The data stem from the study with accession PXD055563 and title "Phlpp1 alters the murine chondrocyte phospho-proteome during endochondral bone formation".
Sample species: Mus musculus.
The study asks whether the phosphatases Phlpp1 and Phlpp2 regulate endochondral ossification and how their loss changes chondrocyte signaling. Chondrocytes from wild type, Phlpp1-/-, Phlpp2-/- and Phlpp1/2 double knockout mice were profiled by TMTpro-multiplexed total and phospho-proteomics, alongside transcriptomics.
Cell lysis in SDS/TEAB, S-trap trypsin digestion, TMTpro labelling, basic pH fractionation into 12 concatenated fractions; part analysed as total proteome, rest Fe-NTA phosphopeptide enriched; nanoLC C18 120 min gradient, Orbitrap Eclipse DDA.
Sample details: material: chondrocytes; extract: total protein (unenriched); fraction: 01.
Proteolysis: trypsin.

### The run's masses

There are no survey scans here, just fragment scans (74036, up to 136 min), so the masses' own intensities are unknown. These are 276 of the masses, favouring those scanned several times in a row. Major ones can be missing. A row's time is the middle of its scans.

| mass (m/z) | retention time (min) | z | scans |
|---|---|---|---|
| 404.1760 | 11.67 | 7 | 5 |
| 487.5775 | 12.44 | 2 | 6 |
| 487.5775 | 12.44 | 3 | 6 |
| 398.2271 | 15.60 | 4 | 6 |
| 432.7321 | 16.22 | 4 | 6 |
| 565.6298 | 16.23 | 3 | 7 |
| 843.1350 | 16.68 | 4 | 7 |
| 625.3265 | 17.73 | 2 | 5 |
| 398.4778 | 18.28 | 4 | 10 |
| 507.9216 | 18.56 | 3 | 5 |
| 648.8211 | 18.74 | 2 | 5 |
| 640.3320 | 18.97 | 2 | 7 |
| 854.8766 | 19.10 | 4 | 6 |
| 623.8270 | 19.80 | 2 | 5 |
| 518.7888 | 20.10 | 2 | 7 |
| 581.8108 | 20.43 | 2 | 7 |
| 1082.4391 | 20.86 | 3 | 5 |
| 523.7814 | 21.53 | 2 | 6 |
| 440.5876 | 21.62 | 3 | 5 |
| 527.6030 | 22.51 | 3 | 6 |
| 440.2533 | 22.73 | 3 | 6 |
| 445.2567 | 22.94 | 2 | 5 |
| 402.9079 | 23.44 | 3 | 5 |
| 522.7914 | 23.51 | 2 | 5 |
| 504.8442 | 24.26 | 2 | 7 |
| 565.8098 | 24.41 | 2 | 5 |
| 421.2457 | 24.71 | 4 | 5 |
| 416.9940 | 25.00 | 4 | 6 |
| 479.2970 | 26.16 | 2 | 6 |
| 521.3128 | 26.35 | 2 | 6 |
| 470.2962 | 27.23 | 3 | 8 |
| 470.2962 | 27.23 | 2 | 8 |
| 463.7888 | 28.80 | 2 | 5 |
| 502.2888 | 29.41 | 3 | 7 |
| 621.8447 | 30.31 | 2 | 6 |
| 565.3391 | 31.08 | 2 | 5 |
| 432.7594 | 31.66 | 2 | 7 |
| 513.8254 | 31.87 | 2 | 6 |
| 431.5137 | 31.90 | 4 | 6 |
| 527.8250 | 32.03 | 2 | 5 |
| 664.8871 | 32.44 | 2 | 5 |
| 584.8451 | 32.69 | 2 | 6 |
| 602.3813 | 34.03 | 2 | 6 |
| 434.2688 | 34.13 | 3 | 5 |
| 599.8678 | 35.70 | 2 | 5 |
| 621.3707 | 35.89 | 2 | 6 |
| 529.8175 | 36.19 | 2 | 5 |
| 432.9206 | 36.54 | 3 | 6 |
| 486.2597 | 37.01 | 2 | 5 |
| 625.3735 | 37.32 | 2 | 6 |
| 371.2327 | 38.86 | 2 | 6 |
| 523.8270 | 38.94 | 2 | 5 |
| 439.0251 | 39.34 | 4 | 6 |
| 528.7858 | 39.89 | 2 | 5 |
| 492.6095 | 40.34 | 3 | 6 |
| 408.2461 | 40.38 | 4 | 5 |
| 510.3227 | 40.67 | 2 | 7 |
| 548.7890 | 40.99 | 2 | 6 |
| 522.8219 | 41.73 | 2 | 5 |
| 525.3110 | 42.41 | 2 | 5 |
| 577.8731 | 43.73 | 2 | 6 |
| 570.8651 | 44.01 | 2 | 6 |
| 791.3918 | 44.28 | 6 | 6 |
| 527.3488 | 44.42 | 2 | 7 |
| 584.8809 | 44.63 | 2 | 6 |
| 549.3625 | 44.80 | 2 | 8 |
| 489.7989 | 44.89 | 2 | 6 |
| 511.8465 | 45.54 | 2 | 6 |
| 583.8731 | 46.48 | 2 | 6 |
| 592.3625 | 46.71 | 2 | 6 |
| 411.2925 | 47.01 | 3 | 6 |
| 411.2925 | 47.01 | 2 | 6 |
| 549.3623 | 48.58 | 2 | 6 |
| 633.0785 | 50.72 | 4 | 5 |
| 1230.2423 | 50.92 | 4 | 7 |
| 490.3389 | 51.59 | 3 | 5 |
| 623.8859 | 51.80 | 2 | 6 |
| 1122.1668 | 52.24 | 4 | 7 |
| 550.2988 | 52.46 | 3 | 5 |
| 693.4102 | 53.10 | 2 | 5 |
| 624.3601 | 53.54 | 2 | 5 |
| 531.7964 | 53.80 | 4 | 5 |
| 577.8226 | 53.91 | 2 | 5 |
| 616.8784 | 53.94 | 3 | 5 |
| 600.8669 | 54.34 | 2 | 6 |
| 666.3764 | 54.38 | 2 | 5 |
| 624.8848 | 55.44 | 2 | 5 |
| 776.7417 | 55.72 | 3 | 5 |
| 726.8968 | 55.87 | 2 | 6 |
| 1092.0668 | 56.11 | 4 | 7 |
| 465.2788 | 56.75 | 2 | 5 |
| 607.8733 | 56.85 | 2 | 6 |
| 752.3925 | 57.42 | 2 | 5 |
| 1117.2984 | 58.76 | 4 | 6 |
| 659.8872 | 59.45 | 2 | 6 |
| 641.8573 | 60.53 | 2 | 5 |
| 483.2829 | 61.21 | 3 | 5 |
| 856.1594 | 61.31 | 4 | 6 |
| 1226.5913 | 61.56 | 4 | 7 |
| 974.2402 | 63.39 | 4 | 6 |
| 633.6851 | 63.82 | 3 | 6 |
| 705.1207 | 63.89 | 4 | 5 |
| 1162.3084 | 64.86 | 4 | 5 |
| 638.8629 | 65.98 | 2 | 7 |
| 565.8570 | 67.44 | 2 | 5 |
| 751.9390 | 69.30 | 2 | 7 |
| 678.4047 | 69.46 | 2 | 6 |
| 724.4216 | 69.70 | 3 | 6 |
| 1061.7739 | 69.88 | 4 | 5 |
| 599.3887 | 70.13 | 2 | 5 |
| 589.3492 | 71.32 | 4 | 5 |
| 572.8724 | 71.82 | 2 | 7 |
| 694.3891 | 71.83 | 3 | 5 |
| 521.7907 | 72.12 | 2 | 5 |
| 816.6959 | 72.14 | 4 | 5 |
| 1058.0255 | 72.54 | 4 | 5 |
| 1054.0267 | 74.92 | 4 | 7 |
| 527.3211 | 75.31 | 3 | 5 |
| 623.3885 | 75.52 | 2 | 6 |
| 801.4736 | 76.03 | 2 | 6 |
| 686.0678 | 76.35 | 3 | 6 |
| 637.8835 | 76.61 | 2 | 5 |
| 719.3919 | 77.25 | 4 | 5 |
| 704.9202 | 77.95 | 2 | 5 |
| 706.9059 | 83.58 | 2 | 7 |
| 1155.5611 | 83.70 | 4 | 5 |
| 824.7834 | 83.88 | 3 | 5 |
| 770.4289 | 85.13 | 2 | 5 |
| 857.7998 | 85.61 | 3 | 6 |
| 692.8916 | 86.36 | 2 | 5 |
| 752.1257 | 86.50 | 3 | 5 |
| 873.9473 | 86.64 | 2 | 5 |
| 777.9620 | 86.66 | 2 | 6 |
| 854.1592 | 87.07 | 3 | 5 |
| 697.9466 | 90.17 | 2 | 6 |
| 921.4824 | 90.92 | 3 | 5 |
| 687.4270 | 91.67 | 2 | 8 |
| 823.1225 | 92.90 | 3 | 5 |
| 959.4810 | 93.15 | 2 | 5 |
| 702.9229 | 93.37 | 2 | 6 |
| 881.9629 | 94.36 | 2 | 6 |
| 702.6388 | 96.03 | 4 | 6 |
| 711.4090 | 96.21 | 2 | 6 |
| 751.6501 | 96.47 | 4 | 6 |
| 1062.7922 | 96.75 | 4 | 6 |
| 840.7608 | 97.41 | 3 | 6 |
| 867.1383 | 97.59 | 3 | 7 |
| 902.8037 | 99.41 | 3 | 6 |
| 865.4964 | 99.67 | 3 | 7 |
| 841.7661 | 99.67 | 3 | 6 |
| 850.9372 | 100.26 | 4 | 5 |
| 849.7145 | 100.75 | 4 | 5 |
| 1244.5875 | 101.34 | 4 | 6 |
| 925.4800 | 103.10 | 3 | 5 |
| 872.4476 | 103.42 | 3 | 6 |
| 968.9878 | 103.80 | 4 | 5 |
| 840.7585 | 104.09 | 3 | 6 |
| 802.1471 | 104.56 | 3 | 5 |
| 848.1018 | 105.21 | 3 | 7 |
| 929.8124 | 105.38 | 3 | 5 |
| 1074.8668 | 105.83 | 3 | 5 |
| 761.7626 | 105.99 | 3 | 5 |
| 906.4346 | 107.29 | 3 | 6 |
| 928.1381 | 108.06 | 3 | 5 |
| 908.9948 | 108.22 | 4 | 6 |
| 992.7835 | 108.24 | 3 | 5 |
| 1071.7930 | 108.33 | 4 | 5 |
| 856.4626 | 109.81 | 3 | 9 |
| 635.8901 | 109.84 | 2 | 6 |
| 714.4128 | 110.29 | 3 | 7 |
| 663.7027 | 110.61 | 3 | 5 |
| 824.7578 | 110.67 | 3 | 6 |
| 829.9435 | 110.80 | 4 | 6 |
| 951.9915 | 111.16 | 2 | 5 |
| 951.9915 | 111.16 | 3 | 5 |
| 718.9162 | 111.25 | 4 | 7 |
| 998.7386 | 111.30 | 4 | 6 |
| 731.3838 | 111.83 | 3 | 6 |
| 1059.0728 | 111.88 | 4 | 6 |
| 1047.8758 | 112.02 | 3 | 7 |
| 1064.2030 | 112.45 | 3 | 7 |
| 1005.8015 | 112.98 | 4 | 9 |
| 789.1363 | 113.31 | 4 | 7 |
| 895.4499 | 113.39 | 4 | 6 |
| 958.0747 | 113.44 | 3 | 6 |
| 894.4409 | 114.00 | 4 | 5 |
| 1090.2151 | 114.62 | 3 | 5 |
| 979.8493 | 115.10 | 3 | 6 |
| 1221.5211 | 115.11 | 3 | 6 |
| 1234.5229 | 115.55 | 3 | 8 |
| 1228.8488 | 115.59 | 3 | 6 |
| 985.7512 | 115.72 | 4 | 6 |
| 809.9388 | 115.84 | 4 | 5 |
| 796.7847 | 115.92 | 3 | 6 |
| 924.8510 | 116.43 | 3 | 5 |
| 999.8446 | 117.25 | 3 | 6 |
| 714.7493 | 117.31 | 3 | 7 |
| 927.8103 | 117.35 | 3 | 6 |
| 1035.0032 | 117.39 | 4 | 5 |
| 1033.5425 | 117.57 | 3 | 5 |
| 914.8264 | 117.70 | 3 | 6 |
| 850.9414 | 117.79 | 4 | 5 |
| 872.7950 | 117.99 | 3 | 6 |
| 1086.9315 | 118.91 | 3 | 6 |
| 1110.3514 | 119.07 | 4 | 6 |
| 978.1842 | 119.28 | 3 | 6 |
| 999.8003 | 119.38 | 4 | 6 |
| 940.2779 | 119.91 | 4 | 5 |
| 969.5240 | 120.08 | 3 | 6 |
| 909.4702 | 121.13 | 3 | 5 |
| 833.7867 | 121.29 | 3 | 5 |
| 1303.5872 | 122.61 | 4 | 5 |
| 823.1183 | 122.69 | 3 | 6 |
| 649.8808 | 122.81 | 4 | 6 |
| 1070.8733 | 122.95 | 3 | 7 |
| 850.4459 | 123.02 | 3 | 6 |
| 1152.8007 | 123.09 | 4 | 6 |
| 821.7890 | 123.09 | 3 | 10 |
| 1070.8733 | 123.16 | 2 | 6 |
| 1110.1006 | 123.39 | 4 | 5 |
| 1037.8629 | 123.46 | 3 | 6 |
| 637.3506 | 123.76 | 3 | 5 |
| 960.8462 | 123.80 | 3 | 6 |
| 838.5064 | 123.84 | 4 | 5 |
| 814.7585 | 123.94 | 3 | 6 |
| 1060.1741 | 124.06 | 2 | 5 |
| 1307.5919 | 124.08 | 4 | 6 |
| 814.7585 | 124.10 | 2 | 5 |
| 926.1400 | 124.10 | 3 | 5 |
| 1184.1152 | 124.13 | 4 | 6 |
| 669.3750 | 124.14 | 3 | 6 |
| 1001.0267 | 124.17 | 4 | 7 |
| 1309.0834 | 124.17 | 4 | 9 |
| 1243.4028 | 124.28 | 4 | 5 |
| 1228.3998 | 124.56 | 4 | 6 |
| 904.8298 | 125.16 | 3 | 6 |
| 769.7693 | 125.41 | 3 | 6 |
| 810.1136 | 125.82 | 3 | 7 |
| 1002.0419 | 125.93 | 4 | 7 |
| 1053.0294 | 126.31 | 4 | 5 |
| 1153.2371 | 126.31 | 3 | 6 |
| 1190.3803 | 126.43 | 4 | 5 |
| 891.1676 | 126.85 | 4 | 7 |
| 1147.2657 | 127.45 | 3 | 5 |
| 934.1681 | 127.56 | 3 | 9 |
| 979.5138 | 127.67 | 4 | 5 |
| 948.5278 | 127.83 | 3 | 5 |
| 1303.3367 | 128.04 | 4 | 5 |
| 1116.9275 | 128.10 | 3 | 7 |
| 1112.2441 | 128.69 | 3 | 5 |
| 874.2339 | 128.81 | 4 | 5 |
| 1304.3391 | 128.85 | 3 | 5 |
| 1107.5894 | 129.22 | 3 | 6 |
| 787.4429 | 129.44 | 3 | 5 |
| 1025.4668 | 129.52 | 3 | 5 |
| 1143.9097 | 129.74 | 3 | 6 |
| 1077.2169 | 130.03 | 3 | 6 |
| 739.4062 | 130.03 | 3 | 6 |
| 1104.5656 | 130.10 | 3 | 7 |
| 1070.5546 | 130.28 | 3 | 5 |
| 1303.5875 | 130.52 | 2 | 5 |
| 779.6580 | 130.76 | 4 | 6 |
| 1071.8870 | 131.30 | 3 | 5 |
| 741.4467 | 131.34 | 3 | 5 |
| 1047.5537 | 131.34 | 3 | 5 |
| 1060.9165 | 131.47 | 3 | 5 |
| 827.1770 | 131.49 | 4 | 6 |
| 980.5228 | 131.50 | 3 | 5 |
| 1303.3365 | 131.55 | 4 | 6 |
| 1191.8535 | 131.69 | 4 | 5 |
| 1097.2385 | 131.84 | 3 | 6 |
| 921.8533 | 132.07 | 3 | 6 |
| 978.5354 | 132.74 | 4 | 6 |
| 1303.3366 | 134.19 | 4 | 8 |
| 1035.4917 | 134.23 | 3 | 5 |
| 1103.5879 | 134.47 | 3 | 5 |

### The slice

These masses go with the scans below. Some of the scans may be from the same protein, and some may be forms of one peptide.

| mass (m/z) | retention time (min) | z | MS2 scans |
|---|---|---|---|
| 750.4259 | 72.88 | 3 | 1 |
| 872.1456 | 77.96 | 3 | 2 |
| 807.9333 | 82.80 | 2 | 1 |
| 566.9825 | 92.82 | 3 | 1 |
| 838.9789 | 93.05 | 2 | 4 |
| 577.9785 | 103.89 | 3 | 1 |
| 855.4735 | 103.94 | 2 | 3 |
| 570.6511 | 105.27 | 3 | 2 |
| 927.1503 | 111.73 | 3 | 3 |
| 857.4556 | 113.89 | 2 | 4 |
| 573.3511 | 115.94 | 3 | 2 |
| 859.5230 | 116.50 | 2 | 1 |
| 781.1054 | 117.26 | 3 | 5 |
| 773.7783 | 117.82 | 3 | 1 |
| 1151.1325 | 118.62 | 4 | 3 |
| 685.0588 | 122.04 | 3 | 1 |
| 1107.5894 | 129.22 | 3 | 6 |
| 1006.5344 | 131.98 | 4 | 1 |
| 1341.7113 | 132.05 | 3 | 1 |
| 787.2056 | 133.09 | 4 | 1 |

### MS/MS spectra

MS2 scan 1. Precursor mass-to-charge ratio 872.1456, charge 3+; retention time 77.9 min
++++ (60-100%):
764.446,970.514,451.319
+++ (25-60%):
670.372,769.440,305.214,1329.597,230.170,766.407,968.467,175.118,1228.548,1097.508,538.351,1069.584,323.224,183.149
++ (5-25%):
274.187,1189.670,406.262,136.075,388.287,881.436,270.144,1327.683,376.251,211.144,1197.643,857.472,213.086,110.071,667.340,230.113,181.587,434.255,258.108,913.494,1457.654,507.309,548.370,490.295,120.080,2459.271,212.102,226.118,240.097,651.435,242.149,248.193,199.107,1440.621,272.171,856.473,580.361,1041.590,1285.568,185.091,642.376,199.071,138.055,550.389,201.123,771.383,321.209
Best candidate: (tmtpro)-TTYVSGGVQEVPLSQPESK(tmtpro) - near certain
Ion assignments:
y4	764.45
b7	970.51
y1	451.32
b3	670.37
b4	769.44
cleaved tag	305.21
y2	538.35
b8	1069.58
y8	1189.67
b1	406.26
immonium Y	136.08
b9	1197.64
b6	913.49
b2	507.31
b5	856.47
a8	1041.59
a3	642.38

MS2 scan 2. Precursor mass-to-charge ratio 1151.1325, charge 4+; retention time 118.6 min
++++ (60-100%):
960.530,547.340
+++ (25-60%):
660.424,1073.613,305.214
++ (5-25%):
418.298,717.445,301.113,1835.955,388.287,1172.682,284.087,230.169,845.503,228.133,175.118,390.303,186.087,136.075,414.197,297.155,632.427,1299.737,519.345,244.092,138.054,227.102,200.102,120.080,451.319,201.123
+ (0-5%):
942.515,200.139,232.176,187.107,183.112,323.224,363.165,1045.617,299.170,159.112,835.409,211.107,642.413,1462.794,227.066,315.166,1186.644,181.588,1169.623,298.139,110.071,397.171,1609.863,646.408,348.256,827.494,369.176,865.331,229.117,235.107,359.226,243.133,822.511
Best candidate: (tmtpro)-LEIGQDLVQVSVAQYADTVK(tmtpro)PEFYLNSYTNK(tmtpro)R - very likely
Ion assignments:
b6	960.53
b2	547.34
b3	660.42
b7	1073.61
cleaved tag	305.21
b1	418.30
b4	717.45
internal-GQD	301.11
y12	1835.96
b8	1172.68
b5	845.50
internal-VQ	228.13
y1	175.12
a1	390.30
internal-GQ	186.09
immonium Y	136.08
internal-IGQD	414.20
internal-QVS-H2O	297.16
a3	632.43
y8	1299.74
a2	519.35
internal-QD	244.09
internal-PE	227.10
internal-AQ	200.10
immonium F	120.08
internal-TV	201.12
b6-H2O	942.52
internal-VQ-CO	200.14
internal-VS	187.11
internal-TV-H2O	183.11
internal-AQY	363.17
a7	1045.62
internal-IGQ	299.17
internal-VS-CO	159.11
b3-H2O	642.41
y9	1462.79
internal-QVS	315.17
y7	1186.64
y7-NH3	1169.62
y10	1609.86
b5-H2O	827.49
internal-DL	229.12
internal-YA	235.11
internal-EI	243.13
y4	822.51

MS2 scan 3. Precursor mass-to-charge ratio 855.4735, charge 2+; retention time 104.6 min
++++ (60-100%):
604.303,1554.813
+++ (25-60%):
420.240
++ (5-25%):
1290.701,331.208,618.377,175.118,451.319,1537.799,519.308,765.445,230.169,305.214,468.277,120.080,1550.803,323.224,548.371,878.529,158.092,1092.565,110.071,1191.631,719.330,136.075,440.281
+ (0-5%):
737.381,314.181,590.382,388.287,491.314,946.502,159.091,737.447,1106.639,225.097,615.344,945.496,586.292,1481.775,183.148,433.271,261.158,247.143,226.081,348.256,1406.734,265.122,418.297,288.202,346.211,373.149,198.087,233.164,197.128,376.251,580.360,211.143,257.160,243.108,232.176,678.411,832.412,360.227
Best candidate: (tmtpro)-DVVFLIDGSEGVR - near certain
Ion assignments:
y6	604.30
b1	420.24
y12	1290.70
y3	331.21
b3	618.38
y1	175.12
b2	519.31
b4	765.45
cleaved tag	305.21
immonium F	120.08
b5	878.53
y1-NH3	158.09
y10	1092.57
y11	1191.63
y7	719.33
y3-NH3	314.18
a3	590.38
a2	491.31
y9 iso1	946.50
a4	737.45
b7	1106.64
y9	945.50
y6-H2O	586.29
internal-FL	261.16
internal-VF	247.14
internal-VVF	346.21
internal-FL-CO	233.16
y2-NH3	257.16
y8	832.41
internal-VFL	360.23

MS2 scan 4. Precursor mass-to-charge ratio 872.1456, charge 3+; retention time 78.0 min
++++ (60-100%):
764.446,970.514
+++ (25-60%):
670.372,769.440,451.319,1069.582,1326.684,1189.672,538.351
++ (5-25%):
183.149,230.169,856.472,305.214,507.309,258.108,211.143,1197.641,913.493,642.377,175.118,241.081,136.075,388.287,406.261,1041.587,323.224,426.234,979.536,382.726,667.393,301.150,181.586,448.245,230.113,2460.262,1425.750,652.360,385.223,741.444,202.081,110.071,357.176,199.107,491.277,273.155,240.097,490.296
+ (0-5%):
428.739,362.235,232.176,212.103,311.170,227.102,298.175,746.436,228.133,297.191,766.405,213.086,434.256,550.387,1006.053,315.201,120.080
Same precursor as scan 1 and at about the same time. Shared peaks include that scan's b6, b7, b8, b9, y1, y2, y4 and y8.
Best candidate: (tmtpro)-TTYVSGGVQEVPLSQPESK(tmtpro) - near certain
Ion assignments:
y4	764.45
b7	970.51
b3	670.37
b4	769.44
y1	451.32
b8	1069.58
b10	1326.68
y8	1189.67
y2	538.35
internal-PL-CO	183.15
b5	856.47
cleaved tag	305.21
b2	507.31
internal-QE	258.11
internal-PL	211.14
b9	1197.64
b6	913.49
a3	642.38
immonium Y	136.08
b1	406.26
a8	1041.59
internal-PLSQ	426.23
y6	979.54
y4^2	382.73
y3	667.39
internal-VSGG	301.15
internal-QE-CO	230.11
b11	1425.75
b3-H2O	652.36
a4	741.44
internal-SGG	202.08
internal-VQE	357.18
internal-PE-CO	199.11
internal-QE-H2O	240.10
internal-PE	227.10
internal-PLS	298.18
y4-H2O	746.44
internal-VQ	228.13

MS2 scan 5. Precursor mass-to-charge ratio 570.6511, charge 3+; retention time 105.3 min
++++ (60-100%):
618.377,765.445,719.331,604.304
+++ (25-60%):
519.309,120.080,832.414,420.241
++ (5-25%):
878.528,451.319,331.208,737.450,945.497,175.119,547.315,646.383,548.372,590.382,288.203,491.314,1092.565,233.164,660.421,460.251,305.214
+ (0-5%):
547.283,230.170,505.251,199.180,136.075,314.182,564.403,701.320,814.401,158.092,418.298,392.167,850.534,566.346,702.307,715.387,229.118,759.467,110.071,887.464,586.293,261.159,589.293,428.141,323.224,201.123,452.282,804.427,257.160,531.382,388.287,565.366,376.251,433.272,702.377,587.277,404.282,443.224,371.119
The same neutral mass as scan 3, at another charge. Shared peaks include scan 3's b5, y1, y3, y6, y7, y8, y9 and y10.
Best candidate: (tmtpro)-DVVFLIDGSEGVR - near certain
Ion assignments:
b3	618.38
b4	765.45
y7	719.33
y6	604.30
b2	519.31
immonium F	120.08
y8	832.41
b1	420.24
b5	878.53
y3	331.21
a4	737.45
y9	945.50
y1	175.12
a3	590.38
a2	491.31
y10	1092.57
internal-FL-CO	233.16
y4	460.25
cleaved tag	305.21
y5	547.28
y3-NH3	314.18
y7-H2O	701.32
y8-H2O	814.40
y1-NH3	158.09
a5	850.53
y7-NH3	702.31
internal-ID	229.12
y6-H2O	586.29
internal-FL	261.16
internal-ID-CO	201.12
y2-NH3	257.16
y6-NH3	587.28
y4-NH3	443.22

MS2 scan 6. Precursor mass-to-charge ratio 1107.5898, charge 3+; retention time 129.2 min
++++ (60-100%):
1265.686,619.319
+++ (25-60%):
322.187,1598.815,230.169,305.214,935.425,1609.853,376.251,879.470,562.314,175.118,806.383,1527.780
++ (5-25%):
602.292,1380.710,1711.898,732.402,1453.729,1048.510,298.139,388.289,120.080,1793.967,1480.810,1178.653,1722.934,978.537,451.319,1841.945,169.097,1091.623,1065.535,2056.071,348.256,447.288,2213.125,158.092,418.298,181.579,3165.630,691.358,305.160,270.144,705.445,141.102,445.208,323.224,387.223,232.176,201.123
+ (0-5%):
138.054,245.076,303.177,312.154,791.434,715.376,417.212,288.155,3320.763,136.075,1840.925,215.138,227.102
Best candidate: (tmtpro)-AADEDELK(tmtpro)EIAFDSSLVFIPAEFR - near certain
Ion assignments:
y11	1265.69
y5	619.32
y2	322.19
y14	1598.82
cleaved tag	305.21
b6	935.43
b9	1609.85
b1	376.25
y7	879.47
b3	562.31
y1	175.12
b5	806.38
y13	1527.78
y5-NH3	602.29
y12	1380.71
y15	1711.90
y6	732.40
b7	1048.51
internal-PAE	298.14
immonium F	120.08
b11	1793.97
b8	1480.81
y10	1178.65
b10	1722.93
y8	978.54
internal-PA	169.10
y9	1091.62
b13	2056.07
a1	348.26
b2	447.29
y1-NH3	158.09
b4	691.36
y2-NH3	305.16
internal-SSL-H2O	270.14
internal-PA-CO	141.10
internal-PAEF	445.21
internal-SSLV	387.22
internal-SL	201.12
internal-DE	245.08
y6-NH3	715.38
internal-SSL	288.16
p	3320.76

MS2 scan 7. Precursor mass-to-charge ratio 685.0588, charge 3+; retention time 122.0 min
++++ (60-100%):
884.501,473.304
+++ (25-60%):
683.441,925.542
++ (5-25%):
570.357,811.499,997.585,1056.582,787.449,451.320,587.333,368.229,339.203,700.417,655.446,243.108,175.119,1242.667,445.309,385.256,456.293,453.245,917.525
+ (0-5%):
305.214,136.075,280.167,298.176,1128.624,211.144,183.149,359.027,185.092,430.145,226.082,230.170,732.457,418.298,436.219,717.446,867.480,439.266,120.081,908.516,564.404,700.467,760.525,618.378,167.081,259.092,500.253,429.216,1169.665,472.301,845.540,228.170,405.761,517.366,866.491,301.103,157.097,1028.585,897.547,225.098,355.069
Best candidate: (tmtpro)-PAPLQNMLPSLMAPLR - near certain
Ion assignments:
y8	884.50
b2	473.30
b4	683.44
b6	925.54
b3	570.36
b5	811.50
y9	997.59
b7	1056.58
y7	787.45
y5	587.33
y3-NH3	368.23
internal-PLQ	339.20
y6	700.42
a4	655.45
internal-QN	243.11
y1	175.12
y11	1242.67
a2	445.31
y3	385.26
y4	456.29
internal-PLQN	453.25
cleaved tag	305.21
internal-LPS-H2O	280.17
internal-LPS	298.18
y10	1128.62
internal-PL	211.14
internal-PL-CO	183.15
internal-PS	185.09
y8-NH3	867.48
y4-NH3	439.27
b6-NH3	908.52
internal-PS-H2O	167.08
internal-PSLMA	500.25
internal-MLPS	429.22
b8	1169.67
y8-H2O	866.49
internal-PS-CO	157.10
a7	1028.59
a6	897.55

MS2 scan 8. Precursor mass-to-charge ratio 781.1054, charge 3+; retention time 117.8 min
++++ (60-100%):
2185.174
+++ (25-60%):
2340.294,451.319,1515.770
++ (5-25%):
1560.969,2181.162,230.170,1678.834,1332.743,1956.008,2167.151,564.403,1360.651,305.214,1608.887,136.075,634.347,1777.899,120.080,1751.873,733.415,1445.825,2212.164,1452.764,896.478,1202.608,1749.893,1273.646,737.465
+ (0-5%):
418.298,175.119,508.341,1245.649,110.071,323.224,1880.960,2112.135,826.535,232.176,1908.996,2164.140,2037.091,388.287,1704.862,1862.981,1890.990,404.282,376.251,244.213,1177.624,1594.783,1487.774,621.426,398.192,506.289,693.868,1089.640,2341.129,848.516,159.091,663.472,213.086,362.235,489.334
Best candidate: unidentified

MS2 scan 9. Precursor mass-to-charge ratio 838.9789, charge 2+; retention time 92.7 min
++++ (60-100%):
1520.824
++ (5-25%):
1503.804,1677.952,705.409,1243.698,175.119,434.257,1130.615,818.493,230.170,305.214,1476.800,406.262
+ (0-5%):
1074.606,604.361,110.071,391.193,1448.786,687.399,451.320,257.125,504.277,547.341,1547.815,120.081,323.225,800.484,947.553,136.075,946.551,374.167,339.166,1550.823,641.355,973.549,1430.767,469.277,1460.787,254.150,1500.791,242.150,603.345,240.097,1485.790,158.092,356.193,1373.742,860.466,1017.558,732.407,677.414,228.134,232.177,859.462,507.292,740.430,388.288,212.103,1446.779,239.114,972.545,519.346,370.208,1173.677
Best candidate: (tmtpro)-ELGTIQQVISER - near certain
Ion assignments:
b4	705.41
y11	1243.70
y1	175.12
b1	434.26
y10	1130.62
b5	818.49
cleaved tag	305.21
a1	406.26
b7	1074.61
b3	604.36
y3	391.19
b4-H2O	687.40
y4	504.28
b2	547.34
b5-H2O	800.48
b6 iso1	947.55
b6	946.55
y3-NH3	374.17
internal-IQQV	469.28
y5	603.35
y1-NH3	158.09
internal-QQV	356.19
a4	677.41
y7	859.46
y8	972.55
a2	519.35
internal-IQQ	370.21
b8	1173.68

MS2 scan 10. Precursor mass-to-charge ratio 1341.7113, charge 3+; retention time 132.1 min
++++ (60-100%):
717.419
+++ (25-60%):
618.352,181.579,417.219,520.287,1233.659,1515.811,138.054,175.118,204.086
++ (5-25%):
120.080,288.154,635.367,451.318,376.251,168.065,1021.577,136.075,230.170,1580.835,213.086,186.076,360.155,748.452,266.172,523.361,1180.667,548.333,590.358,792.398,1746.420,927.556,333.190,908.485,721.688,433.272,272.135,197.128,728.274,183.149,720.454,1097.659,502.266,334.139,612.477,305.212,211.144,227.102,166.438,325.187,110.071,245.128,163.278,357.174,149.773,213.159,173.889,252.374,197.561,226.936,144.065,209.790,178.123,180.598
Best candidate: (tmtpro)-QGGAVPIGIGIGNADISEM(ox)QTISFIPDFAVAIPTFR - very likely
Ion assignments:
b5	717.42
b4	618.35
y4	520.29
y11	1233.66
y1	175.12
immonium F	120.08
y9	1021.58
y14	1580.84
internal-PDF	360.16
a4	590.36
b7	927.56
b1	433.27
b9	1097.66
internal-DFA	334.14
cleaved tag	305.21
internal-GAVP	325.19

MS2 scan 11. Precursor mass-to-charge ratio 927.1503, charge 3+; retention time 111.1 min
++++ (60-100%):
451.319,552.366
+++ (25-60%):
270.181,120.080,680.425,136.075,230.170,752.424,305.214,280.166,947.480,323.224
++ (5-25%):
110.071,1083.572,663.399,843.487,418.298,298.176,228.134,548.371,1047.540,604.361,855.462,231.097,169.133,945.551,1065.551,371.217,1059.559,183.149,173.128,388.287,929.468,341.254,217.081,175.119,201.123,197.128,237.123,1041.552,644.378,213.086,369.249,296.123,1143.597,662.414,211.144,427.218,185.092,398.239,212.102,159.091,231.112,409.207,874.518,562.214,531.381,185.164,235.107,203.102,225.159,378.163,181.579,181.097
Best candidate: VGLVQFSDTPVTEFSLDTYQTK(tmtpro) - very likely
Ion assignments:
y1	451.32
y2	552.37
b3	270.18
immonium F	120.08
y3	680.43
immonium Y	136.08
cleaved tag	305.21
internal-TPV-H2O	280.17
b9	947.48
y3-NH3	663.40
y4	843.49
internal-TPV	298.18
internal-VQ	228.13
internal-TE	231.10
internal-PV-CO	169.13
y6	1059.56
internal-VT-CO	173.13
b9-H2O	929.47
a4	341.25
internal-DT	217.08
internal-VT	201.12
internal-PV	197.13
y6-H2O	1041.55
b6	644.38
internal-TE-H2O	213.09
b4	369.25
b11	1143.60
y3-H2O	662.41
internal-PVTE	427.22
internal-GLVQ	398.24
internal-FS	235.11
internal-TE-CO	203.10
internal-TEF	378.16

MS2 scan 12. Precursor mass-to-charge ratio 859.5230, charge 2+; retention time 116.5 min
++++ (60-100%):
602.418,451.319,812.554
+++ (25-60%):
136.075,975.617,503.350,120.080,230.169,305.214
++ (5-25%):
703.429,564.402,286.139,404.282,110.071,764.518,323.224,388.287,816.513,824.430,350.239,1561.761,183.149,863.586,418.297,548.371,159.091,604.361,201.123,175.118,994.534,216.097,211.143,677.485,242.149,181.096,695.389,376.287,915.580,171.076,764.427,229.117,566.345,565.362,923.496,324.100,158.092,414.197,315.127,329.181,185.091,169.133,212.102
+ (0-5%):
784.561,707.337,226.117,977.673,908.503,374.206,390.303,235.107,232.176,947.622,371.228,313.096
Best candidate: IGDLQSQIVSLLK(tmtpro) - near certain
Ion assignments:
y1	451.32
cleaved tag	305.21
y2	564.40
b3	286.14
y4	764.52
y5	863.59
y3	677.49

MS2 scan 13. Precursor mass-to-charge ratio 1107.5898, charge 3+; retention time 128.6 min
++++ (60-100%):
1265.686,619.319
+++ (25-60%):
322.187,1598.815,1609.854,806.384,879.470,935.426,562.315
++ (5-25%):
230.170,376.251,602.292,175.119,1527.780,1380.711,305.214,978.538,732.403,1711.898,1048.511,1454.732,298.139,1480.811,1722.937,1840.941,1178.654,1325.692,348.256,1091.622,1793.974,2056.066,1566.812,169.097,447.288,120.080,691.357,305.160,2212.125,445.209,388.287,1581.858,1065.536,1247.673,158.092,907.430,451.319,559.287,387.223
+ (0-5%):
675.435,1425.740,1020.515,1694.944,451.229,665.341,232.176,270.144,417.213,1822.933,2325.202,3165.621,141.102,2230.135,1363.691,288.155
Same precursor as scan 6. Shared peaks include scan 6's y8, y9, y10, y11, y12, y13, y14 and y15.
Best candidate: (tmtpro)-AADEDELK(tmtpro)EIAFDSSLVFIPAEFR - near certain
Ion assignments:
y11	1265.69
y5	619.32
y2	322.19
y14	1598.82
b9	1609.85
b5	806.38
y7	879.47
b6	935.43
b3	562.32
b1	376.25
y5-NH3	602.29
y1	175.12
y13	1527.78
y12	1380.71
cleaved tag	305.21
y8	978.54
y6	732.40
y15	1711.90
b7	1048.51
internal-PAE	298.14
b8	1480.81
b10	1722.94
y16	1840.94
y10	1178.65
a1	348.26
y9	1091.62
b11	1793.97
b13	2056.07
internal-PA	169.10
b2	447.29
immonium F	120.08
b4	691.36
y2-NH3	305.16
b15-H2O	2212.13
internal-PAEF	445.21
a9	1581.86
y11-H2O	1247.67
y1-NH3	158.09
a6	907.43
internal-SSLV	387.22
internal-ELK(tmtpro)	675.44
a7	1020.52
a10	1694.94
y3	451.23
internal-SSL-H2O	270.14
y16-H2O	1822.93
b16-H2O	2325.20
internal-PA-CO	141.10
b15	2230.14
y12-NH3	1363.69
internal-SSL	288.16

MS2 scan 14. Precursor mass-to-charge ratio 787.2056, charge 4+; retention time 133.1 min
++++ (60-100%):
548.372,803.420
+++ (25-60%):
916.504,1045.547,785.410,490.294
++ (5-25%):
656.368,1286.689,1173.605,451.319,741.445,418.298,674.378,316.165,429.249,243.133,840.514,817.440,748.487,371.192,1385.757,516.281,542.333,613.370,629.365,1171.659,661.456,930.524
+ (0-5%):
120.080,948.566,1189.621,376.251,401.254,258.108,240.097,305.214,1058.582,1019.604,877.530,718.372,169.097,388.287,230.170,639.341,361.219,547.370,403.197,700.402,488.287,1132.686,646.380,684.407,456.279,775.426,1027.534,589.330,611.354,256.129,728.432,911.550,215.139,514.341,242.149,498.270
Best candidate: (tmtpro)-ANPSELEQIVLSPAFILAAESLPK(tmtpro) - near certain
Ion assignments:
y2	548.37
b5	803.42
b6	916.50
b7	1045.55
b5-H2O	785.41
b2	490.29
b4-H2O	656.37
b9	1286.69
b8	1173.61
y1	451.32
b4	674.38
internal-PAF	316.17
internal-PAFI	429.25
internal-EL	243.13
y4	748.49
internal-LEQ	371.19
b10	1385.76
internal-PAFIL	542.33
internal-PAFILA	613.37
y3	661.46
immonium F	120.08
y6	948.57
b1	376.25
internal-EQ	258.11
internal-EQ-H2O	240.10
cleaved tag	305.21
y7	1019.60
y5	877.53
internal-PA	169.10
internal-SPAF	403.20
y8	1132.69
a4	646.38
a5	775.43
b7-H2O	1027.53
internal-SPA	256.13
internal-EL-CO	215.14
internal-QI	242.15

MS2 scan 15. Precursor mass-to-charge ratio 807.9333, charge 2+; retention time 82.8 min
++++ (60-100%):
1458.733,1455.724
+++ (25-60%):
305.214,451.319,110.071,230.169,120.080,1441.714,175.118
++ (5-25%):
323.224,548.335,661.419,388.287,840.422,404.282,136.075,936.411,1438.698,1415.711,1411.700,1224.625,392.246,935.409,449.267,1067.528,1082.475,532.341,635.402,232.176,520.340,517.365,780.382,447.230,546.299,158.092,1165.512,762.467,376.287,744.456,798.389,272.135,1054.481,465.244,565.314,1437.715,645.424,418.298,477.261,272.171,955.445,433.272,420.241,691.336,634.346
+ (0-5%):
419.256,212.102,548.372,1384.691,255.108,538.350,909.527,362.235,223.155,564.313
Best candidate: (tmtpro)-SGVLTFC(cam)VGTNR - near certain
Ion assignments:
cleaved tag	305.21
immonium F	120.08
y1	175.12
b3	548.34
b4	661.42
b1	392.25
b2	449.27
y9	1067.53
a3	520.34
y4	447.23
y5	546.30
y1-NH3	158.09
b5	762.47
b5-H2O	744.46
y2-NH3	272.14
b6	909.53

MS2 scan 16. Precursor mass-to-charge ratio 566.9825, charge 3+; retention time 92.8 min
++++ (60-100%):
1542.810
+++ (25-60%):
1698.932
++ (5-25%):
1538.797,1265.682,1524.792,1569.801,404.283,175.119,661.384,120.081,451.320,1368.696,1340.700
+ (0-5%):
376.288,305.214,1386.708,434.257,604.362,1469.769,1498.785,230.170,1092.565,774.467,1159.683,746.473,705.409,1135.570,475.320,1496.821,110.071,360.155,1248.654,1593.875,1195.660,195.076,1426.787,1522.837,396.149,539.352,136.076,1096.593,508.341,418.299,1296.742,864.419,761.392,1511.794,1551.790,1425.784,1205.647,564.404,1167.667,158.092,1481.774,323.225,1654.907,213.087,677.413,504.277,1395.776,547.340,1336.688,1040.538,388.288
Best candidate: unidentified

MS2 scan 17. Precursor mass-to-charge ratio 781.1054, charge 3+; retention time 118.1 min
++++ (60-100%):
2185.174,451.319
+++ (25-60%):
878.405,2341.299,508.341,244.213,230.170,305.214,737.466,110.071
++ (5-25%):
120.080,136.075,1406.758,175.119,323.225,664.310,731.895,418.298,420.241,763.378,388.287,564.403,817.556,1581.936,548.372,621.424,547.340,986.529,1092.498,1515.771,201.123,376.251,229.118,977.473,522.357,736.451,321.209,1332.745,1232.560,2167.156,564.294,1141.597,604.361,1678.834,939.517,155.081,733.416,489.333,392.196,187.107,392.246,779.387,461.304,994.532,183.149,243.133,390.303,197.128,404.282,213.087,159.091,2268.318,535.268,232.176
Best candidate: (tmtpro)-GGSQVYIGNALEYVLK(tmtpro) plus a sodium ion in place of a proton (+21.982 Da), site not determined - toss-up
Ion assignments:
y1	451.32
p	2341.30
cleaved tag	305.21
immonium Y	136.08
y2	564.40
b12	1515.77
y9	1332.75
b13	1678.83
b5	733.42

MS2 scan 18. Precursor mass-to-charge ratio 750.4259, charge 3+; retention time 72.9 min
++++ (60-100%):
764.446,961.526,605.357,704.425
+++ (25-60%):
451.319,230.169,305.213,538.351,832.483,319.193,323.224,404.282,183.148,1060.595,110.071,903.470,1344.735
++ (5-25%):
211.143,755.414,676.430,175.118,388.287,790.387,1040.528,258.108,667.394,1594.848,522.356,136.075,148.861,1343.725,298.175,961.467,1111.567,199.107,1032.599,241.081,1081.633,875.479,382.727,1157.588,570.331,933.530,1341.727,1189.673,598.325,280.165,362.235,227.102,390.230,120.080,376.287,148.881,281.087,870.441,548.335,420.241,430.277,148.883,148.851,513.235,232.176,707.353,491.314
Compared with scan 1, the neutral mass is about 365.16 Da lighter. Recurring here: that scan's y1, y2, y4 and y8. Shifted by that mass: scan 1's b4 to 404.28 (b1 here), b5 to 491.31 (b2 here), b6 to 548.34 (b3 here), b7 to 605.36 (b4 here), b8 to 704.43 (b5 here).
Best candidate: (tmtpro)-VSGGVQEVPLSQPESK(tmtpro) - near certain
Ion assignments:
y4	764.45
b7	961.53
b4	605.36
b5	704.43
y1	451.32
cleaved tag	305.21
y2	538.35
b6	832.48
b1	404.28
internal-PL-CO	183.15
b8	1060.60
internal-PL	211.14
a5	676.43
internal-QE	258.11
y3	667.39
internal-PLS	298.18
internal-PE-CO	199.11
a8	1032.60
y5-NH3	875.48
y4^2	382.73
a7	933.53
y8	1189.67
internal-PLS-H2O	280.17
internal-PE	227.10
a1	376.29
b3	548.34
b2	491.31

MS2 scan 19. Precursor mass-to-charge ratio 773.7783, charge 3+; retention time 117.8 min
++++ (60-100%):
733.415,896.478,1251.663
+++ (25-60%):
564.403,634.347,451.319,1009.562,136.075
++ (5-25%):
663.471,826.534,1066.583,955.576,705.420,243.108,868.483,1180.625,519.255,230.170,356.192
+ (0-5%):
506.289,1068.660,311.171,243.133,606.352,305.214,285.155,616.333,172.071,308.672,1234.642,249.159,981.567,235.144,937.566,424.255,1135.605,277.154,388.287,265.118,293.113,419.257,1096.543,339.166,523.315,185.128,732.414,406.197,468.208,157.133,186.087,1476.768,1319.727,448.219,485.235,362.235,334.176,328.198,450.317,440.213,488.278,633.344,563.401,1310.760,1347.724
Best candidate: (tmtpro)-GGSQVYIGNALEYVLK(tmtpro) - near certain
Ion assignments:
b5	733.42
b6	896.48
b10	1251.66
y2	564.40
b4	634.35
y1	451.32
b7	1009.56
immonium Y	136.08
y3	663.47
y4	826.53
b8	1066.58
y5	955.58
a5	705.42
internal-GNA	243.11
a6	868.48
b9	1180.63
internal-IGNA	356.19
b3	506.29
y6	1068.66
internal-LE	243.13
a4	606.35
cleaved tag	305.21
internal-IGN	285.16
b4-H2O	616.33
internal-GN	172.07
b10-NH3	1234.64
internal-YI-CO	249.16
a7	981.57
y5-H2O	937.57
internal-YI	277.15
internal-EY-CO	265.12
internal-EY	293.11
b2	419.26
internal-AL	185.13
internal-LEY	406.20
internal-AL-CO	157.13
internal-NA	186.09
b12-NH3	1476.77
internal-YIGN	448.22
b1	362.24
internal-YIG	334.18
b3-H2O	488.28
y9	1310.76
b11-NH3	1347.72

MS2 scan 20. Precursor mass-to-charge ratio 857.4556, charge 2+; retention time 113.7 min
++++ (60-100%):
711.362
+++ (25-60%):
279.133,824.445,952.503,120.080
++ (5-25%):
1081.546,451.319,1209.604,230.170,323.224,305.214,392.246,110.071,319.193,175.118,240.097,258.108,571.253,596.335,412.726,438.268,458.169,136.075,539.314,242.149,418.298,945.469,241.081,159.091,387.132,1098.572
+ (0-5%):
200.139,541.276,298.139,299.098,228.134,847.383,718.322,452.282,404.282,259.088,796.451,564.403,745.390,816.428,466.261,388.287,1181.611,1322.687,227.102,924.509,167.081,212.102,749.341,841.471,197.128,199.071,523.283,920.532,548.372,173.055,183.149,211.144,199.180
Best candidate: (tmtpro)-SFGDLQEQILPY - near certain
Ion assignments:
b4	711.36
y2	279.13
b5	824.45
b6	952.50
immonium F	120.08
b7	1081.55
b8	1209.60
cleaved tag	305.21
b1	392.25
internal-QE-H2O	240.10
internal-QE	258.11
b3	596.34
immonium Y	136.08
b2	539.31
internal-LQ	242.15
internal-QILP	452.28
a5	796.45
a8	1181.61
b9	1322.69
a6	924.51
internal-GD	173.06
internal-LP-CO	183.15
internal-LP	211.14

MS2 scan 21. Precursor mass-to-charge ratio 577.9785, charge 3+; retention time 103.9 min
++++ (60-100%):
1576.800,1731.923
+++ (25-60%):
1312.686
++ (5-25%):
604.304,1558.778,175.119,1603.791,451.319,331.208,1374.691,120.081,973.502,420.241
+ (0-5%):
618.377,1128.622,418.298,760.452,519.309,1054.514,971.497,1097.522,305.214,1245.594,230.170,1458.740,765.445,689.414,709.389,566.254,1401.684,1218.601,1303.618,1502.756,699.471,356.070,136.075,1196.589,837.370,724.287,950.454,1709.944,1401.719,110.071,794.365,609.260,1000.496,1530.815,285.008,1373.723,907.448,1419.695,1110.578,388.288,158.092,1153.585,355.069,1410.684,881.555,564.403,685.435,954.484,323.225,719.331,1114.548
Against scan 3, the neutral mass is about 21.98 Da heavier. The peaks in common include that scan's b1, b2, b3, b4, y1, y3 and y6. Shifted by that mass: scan 3's b7 to 1128.62, y10 to 1114.55, y12 to 1312.69.
Best candidate: (tmtpro)-DVVFLIDGSEGVR with a sodium ion in place of a proton (+21.982 Da) (unlocalised) - very likely
Ion assignments:
p	1731.92
y12	1312.69
y6	604.30
y1	175.12
y3	331.21
immonium F	120.08
b1	420.24
b3	618.38
b7	1128.62
b2	519.31
y10-NH3	1097.52
cleaved tag	305.21
b11	1458.74
b4	765.45
y11-NH3	1196.59
y8-NH3	837.37
y7-NH3	724.29
y9-NH3	950.45
b10	1401.72
a10	1373.72
y1-NH3	158.09
y10	1114.55

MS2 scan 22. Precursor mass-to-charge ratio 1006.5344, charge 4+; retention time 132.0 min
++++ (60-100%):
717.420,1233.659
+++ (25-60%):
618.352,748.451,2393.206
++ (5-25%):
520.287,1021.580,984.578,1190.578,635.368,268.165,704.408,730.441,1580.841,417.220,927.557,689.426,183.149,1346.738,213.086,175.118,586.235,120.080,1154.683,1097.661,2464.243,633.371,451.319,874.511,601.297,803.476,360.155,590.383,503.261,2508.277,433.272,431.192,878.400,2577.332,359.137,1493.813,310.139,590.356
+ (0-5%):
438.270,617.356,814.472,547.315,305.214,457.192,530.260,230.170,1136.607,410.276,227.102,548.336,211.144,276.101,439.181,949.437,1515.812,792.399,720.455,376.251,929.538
Same neutral mass as scan 10, at another charge and at about the same time. The peaks in common include scan 10's b5, b7, b9, y1, y4, y9, y11 and y14.
Best candidate: (tmtpro)-QGGAVPIGIGIGNADISEM(ox)QTISFIPDFAVAIPTFR - near certain
Ion assignments:
b5	717.42
y11	1233.66
b4	618.35
y4	520.29
y9	1021.58
b8	984.58
internal-AVP	268.17
y6	704.41
y14	1580.84
b7	927.56
a5	689.43
internal-PI-CO	183.15
y12	1346.74
internal-PD	213.09
y1	175.12
immonium F	120.08
b10	1154.68
b9	1097.66
y5	633.37
y8	874.51
internal-PDFAVA	601.30
y7	803.48
internal-PDF	360.16
y4-NH3	503.26
b1	433.27
internal-PDFA	431.19
y13	1493.81
a4	590.36
internal-PIGIG	438.27
b6	814.47
b3	547.32
cleaved tag	305.21
internal-PDFAV	530.26
y10	1136.61
internal-PI	211.14
internal-M(ox)Q	276.10

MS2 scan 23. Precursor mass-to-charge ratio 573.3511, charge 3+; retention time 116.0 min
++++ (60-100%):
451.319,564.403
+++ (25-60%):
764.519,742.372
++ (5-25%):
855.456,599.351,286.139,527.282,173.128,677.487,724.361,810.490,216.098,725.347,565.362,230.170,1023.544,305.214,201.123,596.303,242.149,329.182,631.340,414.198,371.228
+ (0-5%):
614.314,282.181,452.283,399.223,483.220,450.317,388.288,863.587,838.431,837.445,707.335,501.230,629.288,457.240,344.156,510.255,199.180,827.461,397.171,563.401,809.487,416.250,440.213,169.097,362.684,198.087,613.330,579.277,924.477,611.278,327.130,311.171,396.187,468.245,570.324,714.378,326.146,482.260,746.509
The same neutral mass as scan 12, in a different charge state. The peaks in common include scan 12's b3, y1, y2, y3, y4 and y5.
Best candidate: IGDLQSQIVSLLK(tmtpro) - near certain
Ion assignments:
y1	451.32
y2	564.40
y4	764.52
b7	742.37
b8	855.46
b3	286.14
b5	527.28
internal-SL-CO	173.13
y3	677.49
b7-H2O	724.36
internal-QS	216.10
b7-NH3	725.35
b10-H2O	1023.54
cleaved tag	305.21
internal-SL	201.12
b6-H2O	596.30
internal-LQ	242.15
internal-LQS	329.18
internal-GDLQ	414.20
a4	371.23
b6	614.31
b4	399.22
y5	863.59
b8-NH3	838.43
b8-H2O	837.45
internal-LQSQ	457.24
internal-QSQ	344.16
b5-NH3	510.26
a8	827.46
internal-QS-H2O	198.09
internal-LQS-H2O	311.17
a7	714.38
internal-QSQ-H2O	326.15
y4-H2O	746.51

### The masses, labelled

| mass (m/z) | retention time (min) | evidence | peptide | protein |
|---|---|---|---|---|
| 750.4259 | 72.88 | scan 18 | (tmtpro)-VSGGVQEVPLSQPESK(tmtpro) | Col6a3 |
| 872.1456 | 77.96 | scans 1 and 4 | (tmtpro)-TTYVSGGVQEVPLSQPESK(tmtpro) | Col6a3 |
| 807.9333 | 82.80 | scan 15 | (tmtpro)-SGVLTFC(cam)VGTNR | Col6a3 |
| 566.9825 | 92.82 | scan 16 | unknown | - |
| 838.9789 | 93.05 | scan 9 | (tmtpro)-ELGTIQQVISER | Col6a3 |
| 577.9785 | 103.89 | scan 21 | (tmtpro)-DVVFLIDGSEGVR, carrying a sodium ion in place of a proton (+21.982 Da) at an undetermined site | Col6a3 |
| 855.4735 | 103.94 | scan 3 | (tmtpro)-DVVFLIDGSEGVR | Col6a3 |
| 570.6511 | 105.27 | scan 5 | (tmtpro)-DVVFLIDGSEGVR | Col6a3 |
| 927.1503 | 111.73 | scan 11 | VGLVQFSDTPVTEFSLDTYQTK(tmtpro) | Col6a3 |
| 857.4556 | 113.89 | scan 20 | (tmtpro)-SFGDLQEQILPY | Col6a3 |
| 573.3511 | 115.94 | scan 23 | IGDLQSQIVSLLK(tmtpro) | Col6a3 |
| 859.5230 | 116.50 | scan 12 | IGDLQSQIVSLLK(tmtpro) | Col6a3 |
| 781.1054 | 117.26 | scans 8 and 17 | (tmtpro)-GGSQVYIGNALEYVLK(tmtpro) and a sodium ion in place of a proton (+21.982 Da), position not fixed by the fragments (only a guess) | Col6a3, if the peptide is right |
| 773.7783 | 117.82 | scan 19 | (tmtpro)-GGSQVYIGNALEYVLK(tmtpro) | Col6a3 |
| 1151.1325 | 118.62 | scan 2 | (tmtpro)-LEIGQDLVQVSVAQYADTVK(tmtpro)PEFYLNSYTNK(tmtpro)R | Col6a3 |
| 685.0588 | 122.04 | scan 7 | (tmtpro)-PAPLQNMLPSLMAPLR | Col6a3 |
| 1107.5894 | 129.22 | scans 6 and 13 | (tmtpro)-AADEDELK(tmtpro)EIAFDSSLVFIPAEFR | Col6a3 |
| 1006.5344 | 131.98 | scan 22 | (tmtpro)-QGGAVPIGIGIGNADISEM(ox)QTISFIPDFAVAIPTFR | Col6a3 |
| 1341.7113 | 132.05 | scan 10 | (tmtpro)-QGGAVPIGIGIGNADISEM(ox)QTISFIPDFAVAIPTFR | Col6a3 |
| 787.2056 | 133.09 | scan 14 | (tmtpro)-ANPSELEQIVLSPAFILAAESLPK(tmtpro) | Col6a3 |

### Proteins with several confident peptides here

- Scans 1, 2, 3, 4, 5, 6, 7, 9, 10, 11, 12, 13, 14, 15, 18, 19, 20, 21, 22 and 23: 14 peptides of Collagen alpha-3(VI) chain (Col6a3, E9PWQ3). These scans cover residues 406-417, 474-505, 585-624, 677-698, 768-779, 816-834, 977-1013, 1026-1038, 1154-1201 and 1303-1318 of its 3284 residues. Scan 17 may belong here too.